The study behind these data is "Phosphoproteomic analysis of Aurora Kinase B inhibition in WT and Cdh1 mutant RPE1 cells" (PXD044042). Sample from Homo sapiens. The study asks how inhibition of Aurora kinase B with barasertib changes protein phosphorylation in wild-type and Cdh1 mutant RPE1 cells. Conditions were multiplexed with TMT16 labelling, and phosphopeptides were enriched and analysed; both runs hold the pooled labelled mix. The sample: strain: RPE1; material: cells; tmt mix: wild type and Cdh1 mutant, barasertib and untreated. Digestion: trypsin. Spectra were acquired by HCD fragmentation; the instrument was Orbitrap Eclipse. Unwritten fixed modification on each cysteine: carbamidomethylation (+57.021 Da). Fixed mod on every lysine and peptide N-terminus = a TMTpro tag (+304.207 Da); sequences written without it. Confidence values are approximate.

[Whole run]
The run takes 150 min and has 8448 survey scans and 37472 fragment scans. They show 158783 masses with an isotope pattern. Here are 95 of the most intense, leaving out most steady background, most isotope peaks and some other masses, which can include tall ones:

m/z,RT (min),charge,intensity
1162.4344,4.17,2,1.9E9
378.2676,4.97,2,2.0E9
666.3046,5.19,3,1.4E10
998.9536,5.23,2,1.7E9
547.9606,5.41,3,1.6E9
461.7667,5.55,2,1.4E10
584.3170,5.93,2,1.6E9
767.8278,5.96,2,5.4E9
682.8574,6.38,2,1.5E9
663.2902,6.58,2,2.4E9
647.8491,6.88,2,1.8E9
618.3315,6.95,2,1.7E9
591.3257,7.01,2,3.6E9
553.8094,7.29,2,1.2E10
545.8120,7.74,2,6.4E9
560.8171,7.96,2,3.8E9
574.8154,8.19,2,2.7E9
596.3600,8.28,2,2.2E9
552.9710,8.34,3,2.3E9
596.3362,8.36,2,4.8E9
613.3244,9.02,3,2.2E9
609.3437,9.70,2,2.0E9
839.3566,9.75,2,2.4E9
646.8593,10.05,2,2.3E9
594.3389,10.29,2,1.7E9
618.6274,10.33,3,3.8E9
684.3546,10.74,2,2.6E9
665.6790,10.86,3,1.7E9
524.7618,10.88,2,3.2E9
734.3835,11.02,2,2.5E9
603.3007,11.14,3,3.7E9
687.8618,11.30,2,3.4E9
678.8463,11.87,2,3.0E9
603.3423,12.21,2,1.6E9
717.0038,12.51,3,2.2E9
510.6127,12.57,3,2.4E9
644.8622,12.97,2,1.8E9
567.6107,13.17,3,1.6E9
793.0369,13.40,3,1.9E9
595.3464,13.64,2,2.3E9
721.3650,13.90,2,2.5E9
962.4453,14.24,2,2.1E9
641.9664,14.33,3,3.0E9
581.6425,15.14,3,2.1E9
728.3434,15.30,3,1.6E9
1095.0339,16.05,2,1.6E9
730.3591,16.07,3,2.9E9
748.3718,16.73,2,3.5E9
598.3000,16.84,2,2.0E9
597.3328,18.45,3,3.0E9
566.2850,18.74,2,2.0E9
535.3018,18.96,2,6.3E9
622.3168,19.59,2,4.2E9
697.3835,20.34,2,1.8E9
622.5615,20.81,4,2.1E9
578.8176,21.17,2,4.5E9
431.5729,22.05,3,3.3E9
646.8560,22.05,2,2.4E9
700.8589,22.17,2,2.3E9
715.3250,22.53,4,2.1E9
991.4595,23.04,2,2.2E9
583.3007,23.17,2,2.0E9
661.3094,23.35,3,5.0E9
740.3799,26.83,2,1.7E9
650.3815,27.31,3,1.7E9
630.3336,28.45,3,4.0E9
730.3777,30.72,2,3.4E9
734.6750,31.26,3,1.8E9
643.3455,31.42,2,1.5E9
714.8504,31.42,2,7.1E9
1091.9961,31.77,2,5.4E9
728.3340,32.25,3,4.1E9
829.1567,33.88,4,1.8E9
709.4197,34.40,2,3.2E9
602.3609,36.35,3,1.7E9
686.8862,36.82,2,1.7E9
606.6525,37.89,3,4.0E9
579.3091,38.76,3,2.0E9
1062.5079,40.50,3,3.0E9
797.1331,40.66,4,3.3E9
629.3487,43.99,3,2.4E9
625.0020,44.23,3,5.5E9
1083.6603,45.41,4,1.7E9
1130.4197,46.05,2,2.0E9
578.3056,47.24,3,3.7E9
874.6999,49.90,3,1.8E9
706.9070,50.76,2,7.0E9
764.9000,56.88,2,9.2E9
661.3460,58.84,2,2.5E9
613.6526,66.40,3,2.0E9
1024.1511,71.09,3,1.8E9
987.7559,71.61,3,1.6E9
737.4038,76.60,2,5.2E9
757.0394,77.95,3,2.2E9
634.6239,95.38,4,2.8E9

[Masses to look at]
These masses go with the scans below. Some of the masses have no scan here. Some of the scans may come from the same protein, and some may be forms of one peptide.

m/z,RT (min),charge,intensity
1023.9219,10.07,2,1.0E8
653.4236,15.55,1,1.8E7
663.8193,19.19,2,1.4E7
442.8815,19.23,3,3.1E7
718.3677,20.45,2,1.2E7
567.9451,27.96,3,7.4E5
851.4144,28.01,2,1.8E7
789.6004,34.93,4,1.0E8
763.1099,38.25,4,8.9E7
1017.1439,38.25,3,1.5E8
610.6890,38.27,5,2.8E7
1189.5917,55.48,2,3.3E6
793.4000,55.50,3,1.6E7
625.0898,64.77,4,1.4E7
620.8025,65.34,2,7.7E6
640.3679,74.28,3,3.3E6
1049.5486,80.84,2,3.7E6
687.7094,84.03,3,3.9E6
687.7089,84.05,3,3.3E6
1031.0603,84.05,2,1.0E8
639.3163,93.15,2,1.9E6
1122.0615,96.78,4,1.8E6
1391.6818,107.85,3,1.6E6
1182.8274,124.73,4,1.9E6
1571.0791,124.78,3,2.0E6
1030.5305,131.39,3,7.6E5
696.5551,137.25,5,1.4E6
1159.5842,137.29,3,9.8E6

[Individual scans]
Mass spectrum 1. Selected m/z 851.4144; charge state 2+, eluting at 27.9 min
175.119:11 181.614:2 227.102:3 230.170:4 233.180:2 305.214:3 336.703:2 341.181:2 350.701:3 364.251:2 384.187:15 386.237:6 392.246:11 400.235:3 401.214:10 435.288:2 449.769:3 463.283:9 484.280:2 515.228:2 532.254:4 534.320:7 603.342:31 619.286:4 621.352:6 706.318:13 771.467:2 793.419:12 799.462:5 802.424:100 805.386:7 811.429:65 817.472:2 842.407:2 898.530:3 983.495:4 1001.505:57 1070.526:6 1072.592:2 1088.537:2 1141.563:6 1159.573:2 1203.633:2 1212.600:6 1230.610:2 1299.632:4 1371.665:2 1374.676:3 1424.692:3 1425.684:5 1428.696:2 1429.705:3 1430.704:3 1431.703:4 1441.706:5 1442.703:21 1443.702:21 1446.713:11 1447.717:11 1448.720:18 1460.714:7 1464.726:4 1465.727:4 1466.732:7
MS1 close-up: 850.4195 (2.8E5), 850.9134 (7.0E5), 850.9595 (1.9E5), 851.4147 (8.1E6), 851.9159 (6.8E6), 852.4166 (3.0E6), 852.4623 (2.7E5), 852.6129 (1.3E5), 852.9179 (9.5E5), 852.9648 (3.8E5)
Interpretation: SAAS[+79.9663]PVVSSMPER
Confidence in the match: 0.99
Other possibilities: none close
Protein: Protein SON (SON, P18583)
Peak labels:
175.119,y1
227.102,internal-PE
305.214,whole tag
364.251,a1
384.187,y3-NH3
392.246,b1
401.214,y3
435.288,a2
463.283,b2
515.228,y4-NH3
532.254,y4
534.320,b3
603.342,b4-H3PO4
619.286,y5
706.318,y6
799.462,b6-H3PO4
802.424,prec-H3PO4++
805.386,y7
842.407,prec-H2O++
898.530,b7-H3PO4
983.495,y9-H2O
1001.505,y9
1070.526,y10-H3PO4
1072.592,b9-H3PO4
1141.563,y11-H3PO4
1203.633,b10-H3PO4
1212.600,y12-H3PO4

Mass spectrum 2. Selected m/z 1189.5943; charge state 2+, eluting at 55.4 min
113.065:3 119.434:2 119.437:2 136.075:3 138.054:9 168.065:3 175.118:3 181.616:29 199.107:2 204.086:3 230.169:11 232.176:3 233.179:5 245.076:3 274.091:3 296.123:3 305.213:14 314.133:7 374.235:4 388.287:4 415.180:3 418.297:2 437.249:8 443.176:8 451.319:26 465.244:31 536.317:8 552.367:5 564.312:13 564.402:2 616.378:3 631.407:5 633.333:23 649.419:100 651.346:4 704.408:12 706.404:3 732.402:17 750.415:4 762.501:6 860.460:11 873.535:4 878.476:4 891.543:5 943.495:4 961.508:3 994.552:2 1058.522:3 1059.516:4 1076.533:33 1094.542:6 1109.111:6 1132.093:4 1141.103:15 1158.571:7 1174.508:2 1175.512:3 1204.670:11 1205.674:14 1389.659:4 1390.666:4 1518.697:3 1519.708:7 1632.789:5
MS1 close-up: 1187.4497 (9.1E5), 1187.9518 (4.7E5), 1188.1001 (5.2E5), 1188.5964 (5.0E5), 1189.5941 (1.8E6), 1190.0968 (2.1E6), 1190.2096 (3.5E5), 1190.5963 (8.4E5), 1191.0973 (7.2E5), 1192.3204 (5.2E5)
Interpretation: CVSVQT[+79.9663]DPTDEIPTK
Confidence in the match: 0.95
Other possibilities: none close
Protein: Protein SON (SON, P18583)
Peak labels:
199.107,internal-PT
245.076,internal-DE
296.123,internal-DPT-H2O
305.213,whole tag
314.133,internal-DPT
437.249,a1
443.176,internal-PTDE
451.319,y1
465.244,b1
536.317,a2
552.367,y2
564.312,b2
631.407,y3-H2O
633.333,b3-H2O
649.419,y3
651.346,b3
732.402,b4-H2O
750.415,b4
762.501,y4
860.460,b5-H2O
873.535,y5-H2O
878.476,b5
891.543,y5
961.508,b6-H3PO4
1076.533,b7-H3PO4
1174.508,b7
1175.512,b7 M+1
1204.670,y8
1205.674,y8 M+1
1389.659,b10-H3PO4
1390.666,b10-H3PO4 M+1
1518.697,b11-H3PO4

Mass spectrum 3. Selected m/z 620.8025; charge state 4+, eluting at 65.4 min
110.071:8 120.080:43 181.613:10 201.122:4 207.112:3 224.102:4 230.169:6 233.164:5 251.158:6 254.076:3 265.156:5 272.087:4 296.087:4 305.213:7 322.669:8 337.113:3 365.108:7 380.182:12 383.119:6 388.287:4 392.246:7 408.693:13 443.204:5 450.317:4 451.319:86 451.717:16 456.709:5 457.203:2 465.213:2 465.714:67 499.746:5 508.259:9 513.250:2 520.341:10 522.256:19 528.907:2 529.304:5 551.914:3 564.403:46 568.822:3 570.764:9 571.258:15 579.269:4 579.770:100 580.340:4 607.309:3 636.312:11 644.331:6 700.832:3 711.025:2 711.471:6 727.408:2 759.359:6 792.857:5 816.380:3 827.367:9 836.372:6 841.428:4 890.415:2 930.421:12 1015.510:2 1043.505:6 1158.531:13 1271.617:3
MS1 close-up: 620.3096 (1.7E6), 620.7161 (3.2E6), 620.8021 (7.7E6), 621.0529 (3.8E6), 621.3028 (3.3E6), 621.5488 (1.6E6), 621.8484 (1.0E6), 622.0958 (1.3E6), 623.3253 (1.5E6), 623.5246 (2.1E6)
Interpretation: SHDDGNIDLES[+79.9663]DSFLK
Confidence in the match: 0.90
Other possibilities: SHDDGNIDLESDS[+79.9663]FLK (confidence 0.10)
The site of the modification is ambiguous.
Protein: Protein SON (SON, P18583)
Peak labels (first sequence):
110.071,Imm-H
120.080,Imm-F
265.156,b2++
305.213,whole tag
322.669,b3++
380.182,b4++
392.246,b1
408.693,b5++
451.319,y1
456.709,b6-H2O++
457.203,b6-NH3++
465.714,b6++
513.250,b7-H2O++
522.256,b7++
529.304,b2
564.403,y2
570.764,b8-H2O++
571.258,b8-NH3++
579.770,b8++
636.312,b9++
644.331,b3
700.832,b10++
711.471,y3
759.359,b4
792.857,b12-H3PO4++
816.380,b5
836.372,b13-H3PO4++
930.421,b6
1015.510,a7
1043.505,b7
1158.531,b8
1271.617,b9

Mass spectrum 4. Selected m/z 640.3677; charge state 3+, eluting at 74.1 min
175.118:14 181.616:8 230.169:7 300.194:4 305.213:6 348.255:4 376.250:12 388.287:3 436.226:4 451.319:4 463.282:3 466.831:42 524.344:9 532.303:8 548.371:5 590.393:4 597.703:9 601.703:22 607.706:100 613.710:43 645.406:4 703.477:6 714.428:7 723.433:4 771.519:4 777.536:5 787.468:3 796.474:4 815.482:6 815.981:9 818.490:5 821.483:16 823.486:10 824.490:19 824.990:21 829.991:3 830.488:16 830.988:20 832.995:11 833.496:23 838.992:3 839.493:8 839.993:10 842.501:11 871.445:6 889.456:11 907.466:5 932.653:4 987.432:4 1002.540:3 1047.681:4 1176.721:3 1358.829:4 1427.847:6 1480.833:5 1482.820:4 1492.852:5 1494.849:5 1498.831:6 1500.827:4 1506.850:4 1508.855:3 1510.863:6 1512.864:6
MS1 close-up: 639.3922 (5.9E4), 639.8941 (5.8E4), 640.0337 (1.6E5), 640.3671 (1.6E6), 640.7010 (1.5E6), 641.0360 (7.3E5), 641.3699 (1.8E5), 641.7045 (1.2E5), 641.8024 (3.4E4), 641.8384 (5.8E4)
Interpretation: DIS[+79.9663]ATDLVLRK
Confidence in the match: 0.45
Other possibilities: DISAT[+79.9663]DLVLRK (confidence 0.10); another sequence or form (confidence 0.45)
The site of the modification is ambiguous.
Protein: Intermembrane lipid transfer protein VPS13B (VPS13B, Q7Z7G8), if the peptide is right
Peak labels (first sequence):
305.213,whole tag
451.319,y1
466.831,y5++
524.344,y6++
590.393,y2-NH3
607.706,prec-H3PO4+++
703.477,y3-NH3
889.456,b6-H3PO4
932.653,y5
987.432,b6
1002.540,b7-H3PO4
1047.681,y6
1482.820,y10-NH3

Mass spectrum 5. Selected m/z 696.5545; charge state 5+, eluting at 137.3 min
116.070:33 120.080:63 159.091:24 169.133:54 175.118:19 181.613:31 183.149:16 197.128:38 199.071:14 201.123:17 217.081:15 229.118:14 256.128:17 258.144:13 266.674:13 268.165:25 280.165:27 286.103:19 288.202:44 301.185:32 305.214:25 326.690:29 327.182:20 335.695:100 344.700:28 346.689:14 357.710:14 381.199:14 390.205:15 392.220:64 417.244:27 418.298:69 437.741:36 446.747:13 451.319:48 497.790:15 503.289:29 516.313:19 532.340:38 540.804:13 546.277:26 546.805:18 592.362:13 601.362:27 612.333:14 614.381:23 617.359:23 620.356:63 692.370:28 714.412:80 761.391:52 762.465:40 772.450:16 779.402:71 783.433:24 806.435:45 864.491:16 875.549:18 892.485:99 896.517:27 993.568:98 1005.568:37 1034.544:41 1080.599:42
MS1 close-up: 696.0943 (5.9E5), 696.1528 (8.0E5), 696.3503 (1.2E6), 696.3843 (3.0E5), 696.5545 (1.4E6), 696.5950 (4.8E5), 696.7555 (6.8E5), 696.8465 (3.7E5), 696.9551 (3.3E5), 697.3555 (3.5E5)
Interpretation: LNCSLLSSESTFMPVASGLSPLS[+79.9663]PTVELR at M+2
Confidence in the match: 0.99
Other possibilities: none close
Protein: Centrosomal protein of 97 kDa (CEP97, Q8IW35)
Peak labels:
120.080,Imm-F
169.133,internal-PV-CO
175.118,y1
197.128,internal-PV
199.071,internal-SE-H2O
201.123,internal-SL
217.081,internal-SE
229.118,internal-VE
258.144,internal-VAS
268.165,internal-PVA
288.202,y2
305.214,whole tag
357.710,y6++
392.220,y7-H3PO4++
417.244,y3
418.298,b1
516.313,y4
532.340,b2
540.804,y10-H3PO4++
546.277,y9++
617.359,y5
692.370,b3
714.412,y6
761.391,b4-H2O
779.402,b4
783.433,y7-H3PO4
864.491,a5
892.485,b5
896.517,y8-H3PO4
993.568,y9-H3PO4
1005.568,b6
1080.599,y10-H3PO4

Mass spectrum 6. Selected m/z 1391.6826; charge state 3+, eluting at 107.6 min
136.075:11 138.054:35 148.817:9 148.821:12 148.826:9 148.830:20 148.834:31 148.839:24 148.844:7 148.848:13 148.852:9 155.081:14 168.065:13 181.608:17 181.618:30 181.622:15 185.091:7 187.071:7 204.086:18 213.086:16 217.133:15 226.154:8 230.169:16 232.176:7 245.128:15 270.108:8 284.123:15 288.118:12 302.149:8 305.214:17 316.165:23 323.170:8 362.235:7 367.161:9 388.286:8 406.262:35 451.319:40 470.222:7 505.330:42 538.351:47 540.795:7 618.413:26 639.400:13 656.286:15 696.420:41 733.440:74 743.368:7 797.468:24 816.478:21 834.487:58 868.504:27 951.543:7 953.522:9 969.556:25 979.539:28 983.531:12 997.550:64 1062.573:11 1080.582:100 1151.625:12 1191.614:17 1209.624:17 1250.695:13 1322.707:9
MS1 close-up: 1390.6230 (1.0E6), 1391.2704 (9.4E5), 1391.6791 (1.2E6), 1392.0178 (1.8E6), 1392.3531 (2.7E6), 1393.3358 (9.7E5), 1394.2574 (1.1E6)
Interpretation: TVLDTYPGVS[+79.9663]EADAGETLSSTGPFALEPDATGTSK
Confidence in the match: 0.45
Other possibilities: TVLDTYPGVSEADAGETLS[+79.9663]STGPFALEPDATGTSK (confidence 0.15); TVLDTYPGVSEADAGETLSS[+79.9663]TGPFALEPDATGTSK (confidence 0.15); TVLDTYPGVSEADAGET[+79.9663]LSSTGPFALEPDATGTSK (confidence 0.10)
The site of the modification is ambiguous.
Protein: Protein SON (SON, P18583)
Peak labels (first sequence):
136.075,Imm-Y
155.081,internal-PG
185.091,internal-PD-CO
187.071,internal-AD
213.086,internal-PD
217.133,internal-PF-CO
245.128,internal-PF
270.108,internal-GET-H2O
284.123,internal-PDA
288.118,internal-GET
302.149,internal-GPF
305.214,whole tag
316.165,internal-PFA
406.262,b1
451.319,y1
505.330,b2
538.351,y2
540.795,y8++
618.413,b3
639.400,y3
696.420,y4
733.440,b4
797.468,y5
816.478,b5-H2O
834.487,b5
868.504,y6
969.556,a6
979.539,b6-H2O
983.531,y7
997.550,b6
1062.573,y8-H2O
1080.582,y8
1151.625,b8
1191.614,y9-H2O
1209.624,y9
1250.695,b9
1322.707,y10

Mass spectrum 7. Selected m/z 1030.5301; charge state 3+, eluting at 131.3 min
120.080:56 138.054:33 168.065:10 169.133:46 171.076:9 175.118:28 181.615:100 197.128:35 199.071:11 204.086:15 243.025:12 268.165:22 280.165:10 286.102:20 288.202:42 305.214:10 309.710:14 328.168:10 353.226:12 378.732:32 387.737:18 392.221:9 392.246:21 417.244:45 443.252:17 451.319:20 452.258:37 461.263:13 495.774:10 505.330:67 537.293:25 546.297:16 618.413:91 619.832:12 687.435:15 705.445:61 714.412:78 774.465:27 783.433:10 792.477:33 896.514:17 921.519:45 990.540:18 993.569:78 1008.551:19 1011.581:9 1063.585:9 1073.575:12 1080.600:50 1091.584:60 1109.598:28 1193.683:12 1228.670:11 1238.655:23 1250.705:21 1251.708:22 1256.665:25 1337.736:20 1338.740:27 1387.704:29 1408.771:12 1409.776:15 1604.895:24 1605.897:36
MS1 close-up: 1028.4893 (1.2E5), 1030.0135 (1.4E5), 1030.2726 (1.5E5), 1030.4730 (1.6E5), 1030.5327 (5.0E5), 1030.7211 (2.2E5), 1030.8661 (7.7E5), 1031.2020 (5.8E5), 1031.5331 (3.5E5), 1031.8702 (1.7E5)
Interpretation: SLLSSESTFMPVASGLSPLS[+79.9663]PTVELR
Confidence in the match: 0.99
Other possibilities: none close
Protein: Centrosomal protein of 97 kDa (CEP97, Q8IW35)
Peak labels:
120.080,Imm-F
169.133,internal-PV-CO
175.118,y1
197.128,internal-PV
268.165,internal-PVA
288.202,y2
305.214,whole tag
328.168,internal-MPV
392.221,y7-H3PO4++
392.246,b1
417.244,y3
443.252,internal-TVEL
505.330,b2
618.413,b3
687.435,b4-H2O
705.445,b4
714.412,y6
774.465,b5-H2O
783.433,y7-H3PO4
792.477,b5
896.514,y8-H3PO4
921.519,b6
990.540,b7-H2O
993.569,y9-H3PO4
1008.551,b7
1080.600,y10-H3PO4
1091.584,b8-H2O
1109.598,b8
1193.683,y11-H3PO4
1228.670,a9
1238.655,b9-H2O
1250.705,y12-H3PO4
1251.708,y12-H3PO4 M+1
1256.665,b9
1337.736,y13-H3PO4
1338.740,y13-H3PO4 M+1
1387.704,b10
1408.771,y14-H3PO4
1409.776,y14-H3PO4 M+1
1604.895,y16-H3PO4
1605.897,y16-H3PO4 M+1

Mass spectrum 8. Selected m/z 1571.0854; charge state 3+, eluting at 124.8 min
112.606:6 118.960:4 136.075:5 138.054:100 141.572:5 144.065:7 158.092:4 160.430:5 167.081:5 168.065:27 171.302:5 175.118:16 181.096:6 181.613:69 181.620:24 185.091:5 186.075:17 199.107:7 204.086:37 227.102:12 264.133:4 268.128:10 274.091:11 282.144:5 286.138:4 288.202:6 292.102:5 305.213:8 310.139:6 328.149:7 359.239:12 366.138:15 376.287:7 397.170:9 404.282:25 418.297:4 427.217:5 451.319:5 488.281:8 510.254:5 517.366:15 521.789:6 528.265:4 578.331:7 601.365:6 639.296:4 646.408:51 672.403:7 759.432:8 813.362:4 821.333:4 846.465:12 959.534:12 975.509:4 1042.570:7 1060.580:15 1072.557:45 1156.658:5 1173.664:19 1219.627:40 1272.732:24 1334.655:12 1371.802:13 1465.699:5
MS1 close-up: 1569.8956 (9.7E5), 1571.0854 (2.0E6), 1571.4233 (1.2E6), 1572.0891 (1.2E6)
Interpretation: VLEPSETLVVSSET[+79.9663]PTEVYPEPSTSTTMDFPESSAIEALR at M+1
Confidence in the match: 0.25
Other possibilities: VLEPSETLVVSSETPTEVYPEPSTS[+79.9663]TTMDFPESSAIEALR at M+1 (confidence 0.15); VLEPSETLVVSSETPTEVYPEPS[+79.9663]TSTTMDFPESSAIEALR at M+1 (confidence 0.15); VLEPSETLVVSS[+79.9663]ETPTEVYPEPSTSTTMDFPESSAIEALR at M+1 (confidence 0.10); another sequence or form (confidence 0.35)
The site of the modification is ambiguous.
Protein: Protein SON (SON, P18583), if the peptide is right
Peak labels (first sequence):
136.075,Imm-Y
158.092,y1-NH3
167.081,internal-PS-H2O
175.118,y1
181.096,internal-PT-H2O
185.091,internal-PS
199.107,internal-PT
227.102,internal-EP
268.128,internal-PST-H2O
286.138,internal-PST
288.202,y2
305.213,whole tag
310.139,internal-PTE-H2O
328.149,internal-PTE
359.239,y3
376.287,a1
404.282,b1
427.217,internal-LEPS
488.281,y4
517.366,b2
528.265,y10-NH3++
601.365,y5
646.408,b3
672.403,y6
759.432,y7
846.465,y8
959.534,b6
975.509,y9
1042.570,b7-H2O
1060.580,b7
1072.557,y10
1173.664,b8
1219.627,y11
1272.732,b9
1334.655,y12
1371.802,b10
1465.699,y13

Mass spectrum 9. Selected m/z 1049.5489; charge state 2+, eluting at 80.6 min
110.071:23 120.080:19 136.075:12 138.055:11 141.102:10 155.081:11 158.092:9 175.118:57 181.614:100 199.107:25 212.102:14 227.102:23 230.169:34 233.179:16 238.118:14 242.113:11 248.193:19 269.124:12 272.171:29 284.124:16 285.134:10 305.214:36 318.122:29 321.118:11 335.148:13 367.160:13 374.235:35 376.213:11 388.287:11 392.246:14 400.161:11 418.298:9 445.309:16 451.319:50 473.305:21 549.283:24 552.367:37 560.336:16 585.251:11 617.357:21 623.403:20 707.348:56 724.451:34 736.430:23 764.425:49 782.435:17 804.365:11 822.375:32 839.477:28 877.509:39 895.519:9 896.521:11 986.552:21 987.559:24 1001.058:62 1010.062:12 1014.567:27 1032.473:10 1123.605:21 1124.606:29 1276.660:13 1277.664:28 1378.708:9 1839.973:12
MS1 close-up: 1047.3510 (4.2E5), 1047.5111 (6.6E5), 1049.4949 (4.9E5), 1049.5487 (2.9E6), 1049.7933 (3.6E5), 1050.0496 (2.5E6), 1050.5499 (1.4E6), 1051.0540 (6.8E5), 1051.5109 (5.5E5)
Interpretation: SVS[+79.9663]GFLHFDTATK
Confidence in the match: 0.70
Other possibilities: S[+79.9663]VSGFLHFDTATK (confidence 0.25)
The site of the modification is ambiguous.
Protein: Nuclear pore complex protein Nup205 (NUP205, Q92621)
Peak labels (first sequence):
110.071,Imm-H
120.080,Imm-F
305.214,whole tag
392.246,b1
400.161,internal-HFD
451.319,y1
473.305,b2-H2O
552.367,y2
560.336,b3-H3PO4
617.357,b4-H3PO4
623.403,y3
724.451,y4
764.425,b5-H3PO4
839.477,y5
877.509,b6-H3PO4
986.552,y6
987.559,y6 M+1
1014.567,b7-H3PO4
1123.605,y7
1124.606,y7 M+1
1276.660,b9-H3PO4

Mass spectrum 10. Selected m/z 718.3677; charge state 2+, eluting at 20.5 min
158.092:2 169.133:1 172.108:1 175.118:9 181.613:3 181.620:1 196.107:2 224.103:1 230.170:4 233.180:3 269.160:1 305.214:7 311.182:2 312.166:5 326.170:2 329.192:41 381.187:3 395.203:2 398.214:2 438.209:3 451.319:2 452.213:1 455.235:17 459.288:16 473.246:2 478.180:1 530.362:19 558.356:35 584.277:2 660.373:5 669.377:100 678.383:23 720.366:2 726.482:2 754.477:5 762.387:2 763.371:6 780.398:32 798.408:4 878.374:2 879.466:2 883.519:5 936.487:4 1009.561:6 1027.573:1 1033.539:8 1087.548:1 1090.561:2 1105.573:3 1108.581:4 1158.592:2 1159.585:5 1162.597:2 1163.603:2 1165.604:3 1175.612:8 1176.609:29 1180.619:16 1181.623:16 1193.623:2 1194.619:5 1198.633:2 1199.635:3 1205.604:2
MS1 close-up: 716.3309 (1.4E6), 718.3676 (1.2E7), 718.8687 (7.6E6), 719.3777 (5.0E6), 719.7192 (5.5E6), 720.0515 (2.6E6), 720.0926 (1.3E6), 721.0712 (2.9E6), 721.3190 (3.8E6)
Interpretation: PGVPVEGS[+79.9663]PGR
Confidence in the match: 0.99
Other possibilities: none close
Protein: Metal transporter CNNM3 (CNNM3, Q8NE01)
Peak labels:
158.092,y1-NH3
175.118,y1
305.214,whole tag
311.182,y3-H2O
312.166,y3-NH3
326.170,internal-PVE
329.192,y3
398.214,y4-H3PO4
455.235,y5-H3PO4
459.288,b2
478.180,y4-H2O
530.362,a3
558.356,b3
584.277,y6-H3PO4
669.377,prec-H3PO4++
726.482,a5
754.477,b5
780.398,y8-H3PO4
878.374,y8
879.466,y9-H3PO4
883.519,b6
936.487,y10-H3PO4
1009.561,b8-H3PO4

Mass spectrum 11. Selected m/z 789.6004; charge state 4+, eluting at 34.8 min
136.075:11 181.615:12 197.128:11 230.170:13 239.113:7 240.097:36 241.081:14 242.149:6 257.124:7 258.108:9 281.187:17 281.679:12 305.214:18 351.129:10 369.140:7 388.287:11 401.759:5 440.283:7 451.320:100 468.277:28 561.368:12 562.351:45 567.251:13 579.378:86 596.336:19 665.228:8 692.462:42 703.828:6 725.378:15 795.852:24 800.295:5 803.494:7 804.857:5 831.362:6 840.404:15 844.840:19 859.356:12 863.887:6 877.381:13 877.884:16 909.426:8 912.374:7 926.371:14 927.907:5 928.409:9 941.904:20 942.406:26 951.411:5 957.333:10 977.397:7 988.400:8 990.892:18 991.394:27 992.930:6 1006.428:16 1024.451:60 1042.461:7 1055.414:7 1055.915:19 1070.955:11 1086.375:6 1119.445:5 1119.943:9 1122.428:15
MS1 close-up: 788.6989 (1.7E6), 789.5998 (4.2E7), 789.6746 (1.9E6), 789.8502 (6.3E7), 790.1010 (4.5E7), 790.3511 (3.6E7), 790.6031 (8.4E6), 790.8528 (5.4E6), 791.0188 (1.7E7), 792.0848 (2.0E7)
Interpretation: YQEDS[+79.9663]DPERS[+79.9663]DYEEQQLQK
Confidence in the match: 0.75
Other possibilities: YQEDS[+79.9663]DPERSDY[+79.9663]EEQQLQK (confidence 0.20)
The site of the modification is ambiguous.
Protein: RNA demethylase ALKBH5 (ALKBH5, Q6P6C2)
Peak labels (first sequence):
136.075,Imm-Y
240.097,internal-QE-H2O
242.149,internal-QL
257.124,internal-QQ
258.108,internal-QE
281.679,y2-NH3++
305.214,whole tag
440.283,a1
451.320,y1
468.277,b1
561.368,y2-H2O
562.351,y2-NH3
579.378,y2
596.336,b2
665.228,internal-PERS[+79.9663]D
692.462,y3
703.828,b9-H3PO4++
725.378,b3
803.494,y4-NH3
840.404,b4
844.840,b11-H3PO4++
909.426,b5-H3PO4
926.371,b12-H3PO4++
990.892,b13-H3PO4++
991.394,b13-H3PO4++ M+1
1024.451,b6-H3PO4
1055.414,b14-H3PO4++
1119.445,b15-H3PO4++
1119.943,b15-H3PO4++ M+1
1122.428,b6

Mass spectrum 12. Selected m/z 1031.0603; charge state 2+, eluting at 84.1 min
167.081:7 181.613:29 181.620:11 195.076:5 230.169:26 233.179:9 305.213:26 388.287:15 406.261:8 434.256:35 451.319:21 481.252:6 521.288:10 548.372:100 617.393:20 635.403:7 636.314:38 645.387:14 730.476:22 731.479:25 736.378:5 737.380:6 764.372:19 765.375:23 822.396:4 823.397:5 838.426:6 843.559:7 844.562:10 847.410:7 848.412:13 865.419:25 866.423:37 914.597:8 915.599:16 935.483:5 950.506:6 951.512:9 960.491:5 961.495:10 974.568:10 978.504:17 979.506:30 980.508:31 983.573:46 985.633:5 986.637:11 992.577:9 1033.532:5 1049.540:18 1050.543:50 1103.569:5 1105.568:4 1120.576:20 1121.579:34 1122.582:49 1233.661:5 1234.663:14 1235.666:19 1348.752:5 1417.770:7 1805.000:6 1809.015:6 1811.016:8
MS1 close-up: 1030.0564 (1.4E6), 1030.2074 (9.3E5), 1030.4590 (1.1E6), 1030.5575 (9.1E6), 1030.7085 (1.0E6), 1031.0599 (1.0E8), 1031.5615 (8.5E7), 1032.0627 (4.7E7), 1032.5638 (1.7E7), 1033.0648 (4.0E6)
Interpretation: ESDQTLAALLS[+79.9663]PK
Confidence in the match: 0.99
Other possibilities: none close
Protein: Protein SON (SON, P18583)
Peak labels:
305.213,whole tag
406.261,a1
434.256,b1
451.319,y1
521.288,b2
548.372,y2
617.393,y3-H3PO4
636.314,b3
730.476,y4-H3PO4
736.378,a4
764.372,b4
843.559,y5-H3PO4
847.410,b5-H2O
865.419,b5
914.597,y6-H3PO4
950.506,a6
960.491,b6-H2O
978.504,b6
985.633,y7-H3PO4
1049.540,b7
1120.576,b8
1233.661,b9

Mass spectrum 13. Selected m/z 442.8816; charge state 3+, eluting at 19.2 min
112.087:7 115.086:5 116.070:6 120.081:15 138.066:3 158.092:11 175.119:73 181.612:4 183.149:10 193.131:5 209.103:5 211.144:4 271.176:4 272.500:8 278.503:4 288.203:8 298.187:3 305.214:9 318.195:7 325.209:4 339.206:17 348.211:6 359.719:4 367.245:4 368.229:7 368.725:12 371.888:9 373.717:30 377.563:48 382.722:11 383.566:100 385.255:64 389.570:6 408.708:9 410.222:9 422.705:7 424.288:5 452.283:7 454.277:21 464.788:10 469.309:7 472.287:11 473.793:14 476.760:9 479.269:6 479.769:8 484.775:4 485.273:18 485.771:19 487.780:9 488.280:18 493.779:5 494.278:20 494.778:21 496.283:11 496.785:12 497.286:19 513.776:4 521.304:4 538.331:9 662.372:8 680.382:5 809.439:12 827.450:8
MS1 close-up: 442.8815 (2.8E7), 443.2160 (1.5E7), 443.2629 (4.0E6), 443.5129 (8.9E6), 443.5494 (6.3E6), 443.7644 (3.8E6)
Interpretation: FS[+79.9663]RS[+79.9663]PIR
Confidence in the match: 0.99
Other possibilities: none close
Protein: Protein SON (SON, P18583)
Peak labels:
112.087,Imm-R-NH3
120.081,Imm-F
158.092,y1-NH3
175.119,y1
193.131,y3++
271.176,y2-NH3
288.203,y2
305.214,whole tag
339.206,b3-H3PO4++
367.245,y3-H2O
368.229,y3-NH3
385.255,y3
410.222,prec-H3PO4+++
422.705,b4-H3PO4++
424.288,a1
452.283,b1
454.277,y4-H3PO4
521.304,b2-H3PO4

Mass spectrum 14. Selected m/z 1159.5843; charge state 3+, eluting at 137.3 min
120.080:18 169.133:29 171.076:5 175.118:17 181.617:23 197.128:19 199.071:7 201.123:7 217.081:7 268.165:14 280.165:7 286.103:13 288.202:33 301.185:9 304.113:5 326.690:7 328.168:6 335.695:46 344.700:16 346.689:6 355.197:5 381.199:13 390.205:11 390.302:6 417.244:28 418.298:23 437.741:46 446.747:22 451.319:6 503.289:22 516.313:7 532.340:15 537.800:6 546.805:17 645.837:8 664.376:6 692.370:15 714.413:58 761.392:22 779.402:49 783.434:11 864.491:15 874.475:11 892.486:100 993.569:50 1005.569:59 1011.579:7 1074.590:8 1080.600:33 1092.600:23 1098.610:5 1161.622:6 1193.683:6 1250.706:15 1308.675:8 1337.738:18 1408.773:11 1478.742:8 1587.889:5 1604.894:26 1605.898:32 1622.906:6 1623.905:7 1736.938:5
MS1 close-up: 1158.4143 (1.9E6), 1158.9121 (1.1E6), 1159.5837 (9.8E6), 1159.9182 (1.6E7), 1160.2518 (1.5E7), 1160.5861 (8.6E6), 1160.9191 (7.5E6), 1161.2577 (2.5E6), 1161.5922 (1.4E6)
Compared with scan 7, this peptide measures about 387.16 Da heavier. Recurring here: that scan's y1, y2, y3 and y6. Shifted by that mass: scan 7's b1 to 779.402 (b4 here), b2 to 892.486 (b5 here), b3 to 1005.569 (b6 here), b4 to 1092.600 (b7 here), b6 to 1308.675 (b9 here).
Interpretation: LNCSLLSSESTFMPVASGLSPLS[+79.9663]PTVELR
Confidence in the match: 0.95
Other possibilities: none close
Protein: Centrosomal protein of 97 kDa (CEP97, Q8IW35)
Peak labels:
120.080,Imm-F
169.133,internal-PV-CO
175.118,y1
197.128,internal-PV
199.071,internal-SE-H2O
201.123,internal-SL
217.081,internal-SE
268.165,internal-PVA
286.103,internal-SSE-H2O
288.202,y2
304.113,internal-SSE
328.168,internal-MPV
355.197,internal-PVAS
390.302,a1
417.244,y3
418.298,b1
516.313,y4
532.340,b2
664.376,a3
692.370,b3
714.413,y6
761.392,b4-H2O
779.402,b4
783.434,y7-H3PO4
864.491,a5
874.475,b5-H2O
892.486,b5
993.569,y9-H3PO4
1005.569,b6
1074.590,b7-H2O
1080.600,y10-H3PO4
1092.600,b7
1161.622,b8-H2O
1193.683,y11-H3PO4
1250.706,y12-H3PO4
1308.675,b9
1337.738,y13-H3PO4
1408.773,y14-H3PO4
1478.742,b11-H2O
1604.894,y16-H3PO4
1605.898,y16-H3PO4 M+1

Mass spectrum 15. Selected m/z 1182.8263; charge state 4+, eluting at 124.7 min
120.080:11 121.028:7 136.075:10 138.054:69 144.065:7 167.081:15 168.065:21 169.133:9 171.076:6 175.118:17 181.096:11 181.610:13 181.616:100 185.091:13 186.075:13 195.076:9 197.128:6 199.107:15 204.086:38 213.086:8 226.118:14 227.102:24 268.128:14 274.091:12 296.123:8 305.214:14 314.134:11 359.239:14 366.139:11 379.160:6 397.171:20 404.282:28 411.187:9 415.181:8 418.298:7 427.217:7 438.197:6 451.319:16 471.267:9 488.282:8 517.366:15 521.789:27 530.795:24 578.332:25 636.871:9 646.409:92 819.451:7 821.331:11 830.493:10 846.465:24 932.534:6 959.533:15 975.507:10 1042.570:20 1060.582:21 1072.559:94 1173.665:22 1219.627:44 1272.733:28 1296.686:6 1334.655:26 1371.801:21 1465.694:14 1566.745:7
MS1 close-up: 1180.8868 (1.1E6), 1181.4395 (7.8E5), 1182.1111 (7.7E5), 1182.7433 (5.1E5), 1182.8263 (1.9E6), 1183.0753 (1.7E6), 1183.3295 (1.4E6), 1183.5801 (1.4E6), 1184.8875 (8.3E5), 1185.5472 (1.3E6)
Interpretation: VLEPSETLVVSSET[+79.9663]PTEVYPEPSTSTTM[+15.9949]DFPESSAIEALR at M+2
Confidence in the match: 0.25
Other possibilities: VLEPSETLVVSSETPTEVYPEPS[+79.9663]TSTTM[+15.9949]DFPESSAIEALR at M+2 (confidence 0.10); VLEPSETLVVSSETPTEVYPEPSTS[+79.9663]TTM[+15.9949]DFPESSAIEALR at M+2 (confidence 0.10); VLEPSETLVVSS[+79.9663]ETPTEVYPEPSTSTTM[+15.9949]DFPESSAIEALR at M+2 (confidence 0.10); another sequence or form (confidence 0.45)
The site of the modification is ambiguous.
Protein: Protein SON (SON, P18583), if the peptide is right
Peak labels (first sequence):
120.080,Imm-F
136.075,Imm-Y
167.081,internal-PS-H2O
175.118,y1
181.096,internal-PT-H2O
185.091,internal-PS
199.107,internal-PT
227.102,internal-EP
296.123,internal-EPS-H2O
305.214,whole tag
314.134,internal-EPS
359.239,y3
404.282,b1
411.187,internal-PEPS
415.181,internal-PSET
427.217,internal-LEPS
488.282,y4
517.366,b2
646.409,b3
830.493,b5
846.465,y8
959.533,b6
975.507,y9
1042.570,b7-H2O
1060.582,b7
1072.559,y10
1173.665,b8
1219.627,y11
1272.733,b9
1334.655,y12
1371.801,b10

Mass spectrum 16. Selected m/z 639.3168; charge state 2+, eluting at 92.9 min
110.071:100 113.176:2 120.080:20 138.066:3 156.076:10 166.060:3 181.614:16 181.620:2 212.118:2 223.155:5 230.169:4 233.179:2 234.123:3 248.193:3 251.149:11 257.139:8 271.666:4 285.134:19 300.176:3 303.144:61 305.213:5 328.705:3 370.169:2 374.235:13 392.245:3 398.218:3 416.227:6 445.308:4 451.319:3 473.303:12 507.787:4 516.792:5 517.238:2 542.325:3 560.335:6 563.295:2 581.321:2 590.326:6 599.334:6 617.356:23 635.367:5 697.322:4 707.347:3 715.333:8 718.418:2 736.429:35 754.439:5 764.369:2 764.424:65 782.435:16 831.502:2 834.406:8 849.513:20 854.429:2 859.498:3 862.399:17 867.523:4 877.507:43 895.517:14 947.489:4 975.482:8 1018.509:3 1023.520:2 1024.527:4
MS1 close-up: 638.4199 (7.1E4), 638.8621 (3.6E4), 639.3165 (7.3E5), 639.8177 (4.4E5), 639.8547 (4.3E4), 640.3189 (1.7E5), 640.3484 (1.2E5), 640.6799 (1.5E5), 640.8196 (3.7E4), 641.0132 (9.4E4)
Interpretation: S[+79.9663]VSGFLHF
Confidence in the match: 0.98
Other possibilities: none close
Protein: Nuclear pore complex protein Nup205 (NUP205, Q92621)
Peak labels:
110.071,Imm-H
120.080,Imm-F
223.155,internal-LH-CO
251.149,internal-LH
285.134,y2-H2O
303.144,y2
305.213,whole tag
398.218,y3-H2O
416.227,y3
473.303,b2-H3PO4
507.787,b7-H3PO4++
560.335,b3-H3PO4
563.295,y4
590.326,prec-H3PO4++
617.356,b4-H3PO4
697.322,b4-H2O
707.347,y6
715.333,b4
764.424,b5-H3PO4
834.406,a5
862.399,b5
877.507,b6-H3PO4
947.489,a6
975.482,b6

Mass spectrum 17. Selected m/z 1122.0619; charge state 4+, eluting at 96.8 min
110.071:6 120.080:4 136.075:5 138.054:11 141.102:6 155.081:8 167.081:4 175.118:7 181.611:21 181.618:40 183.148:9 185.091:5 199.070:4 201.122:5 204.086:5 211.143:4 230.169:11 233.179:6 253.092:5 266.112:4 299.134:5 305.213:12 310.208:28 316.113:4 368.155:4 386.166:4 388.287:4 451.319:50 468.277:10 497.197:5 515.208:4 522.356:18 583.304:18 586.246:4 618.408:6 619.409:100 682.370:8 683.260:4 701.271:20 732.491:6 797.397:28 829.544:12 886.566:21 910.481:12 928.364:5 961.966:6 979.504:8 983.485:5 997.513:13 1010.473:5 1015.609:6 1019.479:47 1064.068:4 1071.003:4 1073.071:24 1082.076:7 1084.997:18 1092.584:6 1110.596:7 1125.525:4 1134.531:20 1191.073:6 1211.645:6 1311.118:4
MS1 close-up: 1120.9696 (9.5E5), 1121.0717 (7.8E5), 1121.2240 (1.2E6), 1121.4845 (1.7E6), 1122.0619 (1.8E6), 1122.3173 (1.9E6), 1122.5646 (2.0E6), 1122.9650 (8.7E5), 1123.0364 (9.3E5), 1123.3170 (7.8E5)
Interpretation: YDVDLSLTTQDTEHDMVISTSPSGGSEADIEGPLPAK at M+1
Confidence in the match: 0.99
Other possibilities: none close
Protein: Protein SON (SON, P18583)
Peak labels:
110.071,Imm-H
136.075,Imm-Y
155.081,internal-GP
167.081,internal-SP-H2O
183.148,internal-PL-CO
185.091,internal-SP
201.122,internal-LS
211.143,internal-PL
253.092,internal-HD
299.134,internal-PSGG
305.213,whole tag
310.208,y3++
316.113,internal-EAD
368.155,internal-TEH
386.166,internal-PSGGS
451.319,y1
468.277,b1
515.208,internal-PSGGSE
522.356,y2
583.304,b2
619.409,y3
682.370,b3
732.491,y4
797.397,b4
829.544,y5
886.566,y6
910.481,b5
961.966,b14++
979.504,b6-H2O
997.513,b6
1010.473,b15-H2O++
1015.609,y7
1019.479,b15++
1084.997,b16++
1092.584,b7-H2O
1110.596,b7
1134.531,b17++
1191.073,b18++
1211.645,b8

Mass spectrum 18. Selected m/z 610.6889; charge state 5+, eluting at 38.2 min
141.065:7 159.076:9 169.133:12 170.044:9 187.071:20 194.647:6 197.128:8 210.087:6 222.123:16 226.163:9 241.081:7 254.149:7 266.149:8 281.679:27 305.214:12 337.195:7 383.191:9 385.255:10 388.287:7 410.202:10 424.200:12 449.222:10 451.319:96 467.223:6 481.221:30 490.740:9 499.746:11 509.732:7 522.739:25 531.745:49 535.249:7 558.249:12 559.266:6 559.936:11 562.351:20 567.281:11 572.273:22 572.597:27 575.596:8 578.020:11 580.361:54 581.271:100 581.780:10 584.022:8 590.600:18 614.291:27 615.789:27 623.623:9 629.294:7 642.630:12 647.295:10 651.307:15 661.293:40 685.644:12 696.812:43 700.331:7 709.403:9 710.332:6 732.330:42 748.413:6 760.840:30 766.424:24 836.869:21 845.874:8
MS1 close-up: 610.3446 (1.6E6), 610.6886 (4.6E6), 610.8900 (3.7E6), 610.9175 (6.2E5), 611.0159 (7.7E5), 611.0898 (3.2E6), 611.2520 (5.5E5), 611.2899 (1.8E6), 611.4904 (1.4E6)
Interpretation: EM[+15.9949]EHNTVCAAGTS[+79.9663]PVGEIGEEK
Confidence in the match: 0.85
Other possibilities: EM[+15.9949]EHNTVCAAGT[+79.9663]SPVGEIGEEK (confidence 0.10)
The site of the modification is ambiguous.
Protein: Protein SON (SON, P18583)
Peak labels (first sequence):
141.065,internal-GT-H2O
159.076,internal-GT
169.133,internal-PV-CO
187.071,internal-GE
197.128,internal-PV
226.163,y1++
254.149,internal-PVG
281.679,y2-H2O++
305.214,whole tag
383.191,internal-PVGE
424.200,b4++
451.319,y1
481.221,b5++
522.739,b6-H2O++
531.745,b6++
562.351,y2-H2O
572.273,b7-H2O++
580.361,y2
661.293,b8++
696.812,b9++
709.403,y3
710.332,b3
732.330,b10++
748.413,y4-H2O
760.840,b11++
766.424,y4
845.874,b13-H3PO4++

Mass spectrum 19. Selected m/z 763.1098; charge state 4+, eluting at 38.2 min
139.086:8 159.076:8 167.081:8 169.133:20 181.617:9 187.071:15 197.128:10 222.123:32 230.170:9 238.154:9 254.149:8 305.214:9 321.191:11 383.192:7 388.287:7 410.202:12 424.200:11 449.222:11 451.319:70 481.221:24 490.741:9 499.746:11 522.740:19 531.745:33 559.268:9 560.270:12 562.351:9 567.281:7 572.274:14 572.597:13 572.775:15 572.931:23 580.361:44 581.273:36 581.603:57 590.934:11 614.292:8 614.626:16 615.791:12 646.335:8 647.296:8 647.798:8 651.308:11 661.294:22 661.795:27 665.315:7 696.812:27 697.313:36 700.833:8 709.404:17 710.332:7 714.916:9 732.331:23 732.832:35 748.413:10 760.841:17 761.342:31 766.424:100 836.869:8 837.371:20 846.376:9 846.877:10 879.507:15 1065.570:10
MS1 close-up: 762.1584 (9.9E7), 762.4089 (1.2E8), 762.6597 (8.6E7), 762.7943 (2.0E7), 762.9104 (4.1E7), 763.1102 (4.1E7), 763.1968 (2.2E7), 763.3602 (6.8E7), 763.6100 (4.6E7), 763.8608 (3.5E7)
The same neutral mass as scan 18, at another charge and at about the same time. Recurring here: that scan's b8++, b9++, b10++, b11++, y1, y2, y3 and y4.
Interpretation: EM[+15.9949]EHNTVCAAGTS[+79.9663]PVGEIGEEK
Confidence in the match: 0.90
Other possibilities: EM[+15.9949]EHNTVCAAGT[+79.9663]SPVGEIGEEK (confidence 0.10)
The site of the modification is ambiguous.
Protein: Protein SON (SON, P18583)
Peak labels (first sequence):
159.076,internal-GT
169.133,internal-PV-CO
187.071,internal-GE
197.128,internal-PV
254.149,internal-PVG
305.214,whole tag
383.192,internal-PVGE
424.200,b4++
451.319,y1
481.221,b5++
522.740,b6-H2O++
531.745,b6++
562.351,y2-H2O
572.274,b7-H2O++
572.775,b7-H2O++ M+1
580.361,y2
581.273,b7++
646.335,b3-CH4SO
661.294,b8++
661.795,b8++ M+1
696.812,b9++
697.313,b9++ M+1
709.404,y3
710.332,b3
732.331,b10++
732.832,b10++ M+1
748.413,y4-H2O
760.841,b11++
766.424,y4
879.507,y5
1065.570,y7

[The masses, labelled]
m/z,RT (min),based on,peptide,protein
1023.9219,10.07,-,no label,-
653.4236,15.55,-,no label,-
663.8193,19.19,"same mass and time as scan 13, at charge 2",FS[+79.9663]RS[+79.9663]PIR,SON
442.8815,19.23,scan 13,FS[+79.9663]RS[+79.9663]PIR,SON
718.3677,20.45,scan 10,PGVPVEGS[+79.9663]PGR,CNNM3
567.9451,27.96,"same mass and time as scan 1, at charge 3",SAAS[+79.9663]PVVSSMPER,SON
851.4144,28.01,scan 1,SAAS[+79.9663]PVVSSMPER,SON
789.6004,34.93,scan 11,YQEDS[+79.9663]DPERS[+79.9663]DYEEQQLQK (site uncertain),ALKBH5
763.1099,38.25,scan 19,EM[+15.9949]EHNTVCAAGTS[+79.9663]PVGEIGEEK (site uncertain),SON
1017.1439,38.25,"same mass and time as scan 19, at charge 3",EM[+15.9949]EHNTVCAAGTS[+79.9663]PVGEIGEEK (site uncertain),SON
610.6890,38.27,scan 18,EM[+15.9949]EHNTVCAAGTS[+79.9663]PVGEIGEEK (site uncertain),SON
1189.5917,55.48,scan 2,CVSVQT[+79.9663]DPTDEIPTK,SON
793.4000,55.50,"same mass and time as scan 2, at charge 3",CVSVQT[+79.9663]DPTDEIPTK,SON
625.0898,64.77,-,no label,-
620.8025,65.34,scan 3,SHDDGNIDLES[+79.9663]DSFLK (site uncertain),SON
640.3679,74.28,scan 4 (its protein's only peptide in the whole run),DIS[+79.9663]ATDLVLRK (only a guess),"VPS13B, if the peptide is right (rests on one peptide)"
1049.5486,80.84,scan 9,SVS[+79.9663]GFLHFDTATK (site uncertain),NUP205
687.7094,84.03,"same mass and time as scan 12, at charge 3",ESDQTLAALLS[+79.9663]PK,SON
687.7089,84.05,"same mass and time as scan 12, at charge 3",ESDQTLAALLS[+79.9663]PK,SON
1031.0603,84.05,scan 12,ESDQTLAALLS[+79.9663]PK,SON
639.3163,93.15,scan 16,S[+79.9663]VSGFLHF,NUP205
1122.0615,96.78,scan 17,YDVDLSLTTQDTEHDMVISTSPSGGSEADIEGPLPAK at M+1,SON
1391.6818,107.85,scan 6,TVLDTYPGVS[+79.9663]EADAGETLSSTGPFALEPDATGTSK (site uncertain),SON
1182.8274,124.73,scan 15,VLEPSETLVVSSET[+79.9663]PTEVYPEPSTSTTM[+15.9949]DFPESSAIEALR at M+2 (only a guess),"SON, if the peptide is right"
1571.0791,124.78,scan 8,VLEPSETLVVSSET[+79.9663]PTEVYPEPSTSTTMDFPESSAIEALR at M+1 (only a guess),"SON, if the peptide is right"
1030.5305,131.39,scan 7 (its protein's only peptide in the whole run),SLLSSESTFMPVASGLSPLS[+79.9663]PTVELR,CEP97 (rests on one peptide)
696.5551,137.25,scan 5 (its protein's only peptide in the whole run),LNCSLLSSESTFMPVASGLSPLS[+79.9663]PTVELR at M+2,CEP97 (rests on one peptide)
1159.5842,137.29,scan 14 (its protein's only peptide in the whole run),LNCSLLSSESTFMPVASGLSPLS[+79.9663]PTVELR,CEP97 (rests on one peptide)

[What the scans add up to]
- Scans 1, 2, 3, 6, 12, 13, 17, 18 and 19: 8 peptides of Protein SON (SON, P18583). These scans cover residues 92-106, 142-157, 1544-1565, 1576-1610, 1626-1662, 1687-1699, 1766-1778 and 2028-2034 of its 2426 residues. Scans 8 and 15 may belong here too.
- Scans 5, 7 and 14: 2 peptides of Centrosomal protein of 97 kDa (CEP97, Q8IW35). These scans cover residues 394-422 of its 865 residues.
- Scans 9 and 16: 2 peptides of Nuclear pore complex protein Nup205 (NUP205, Q92621). These scans cover residues 1165-1177 of its 2012 residues.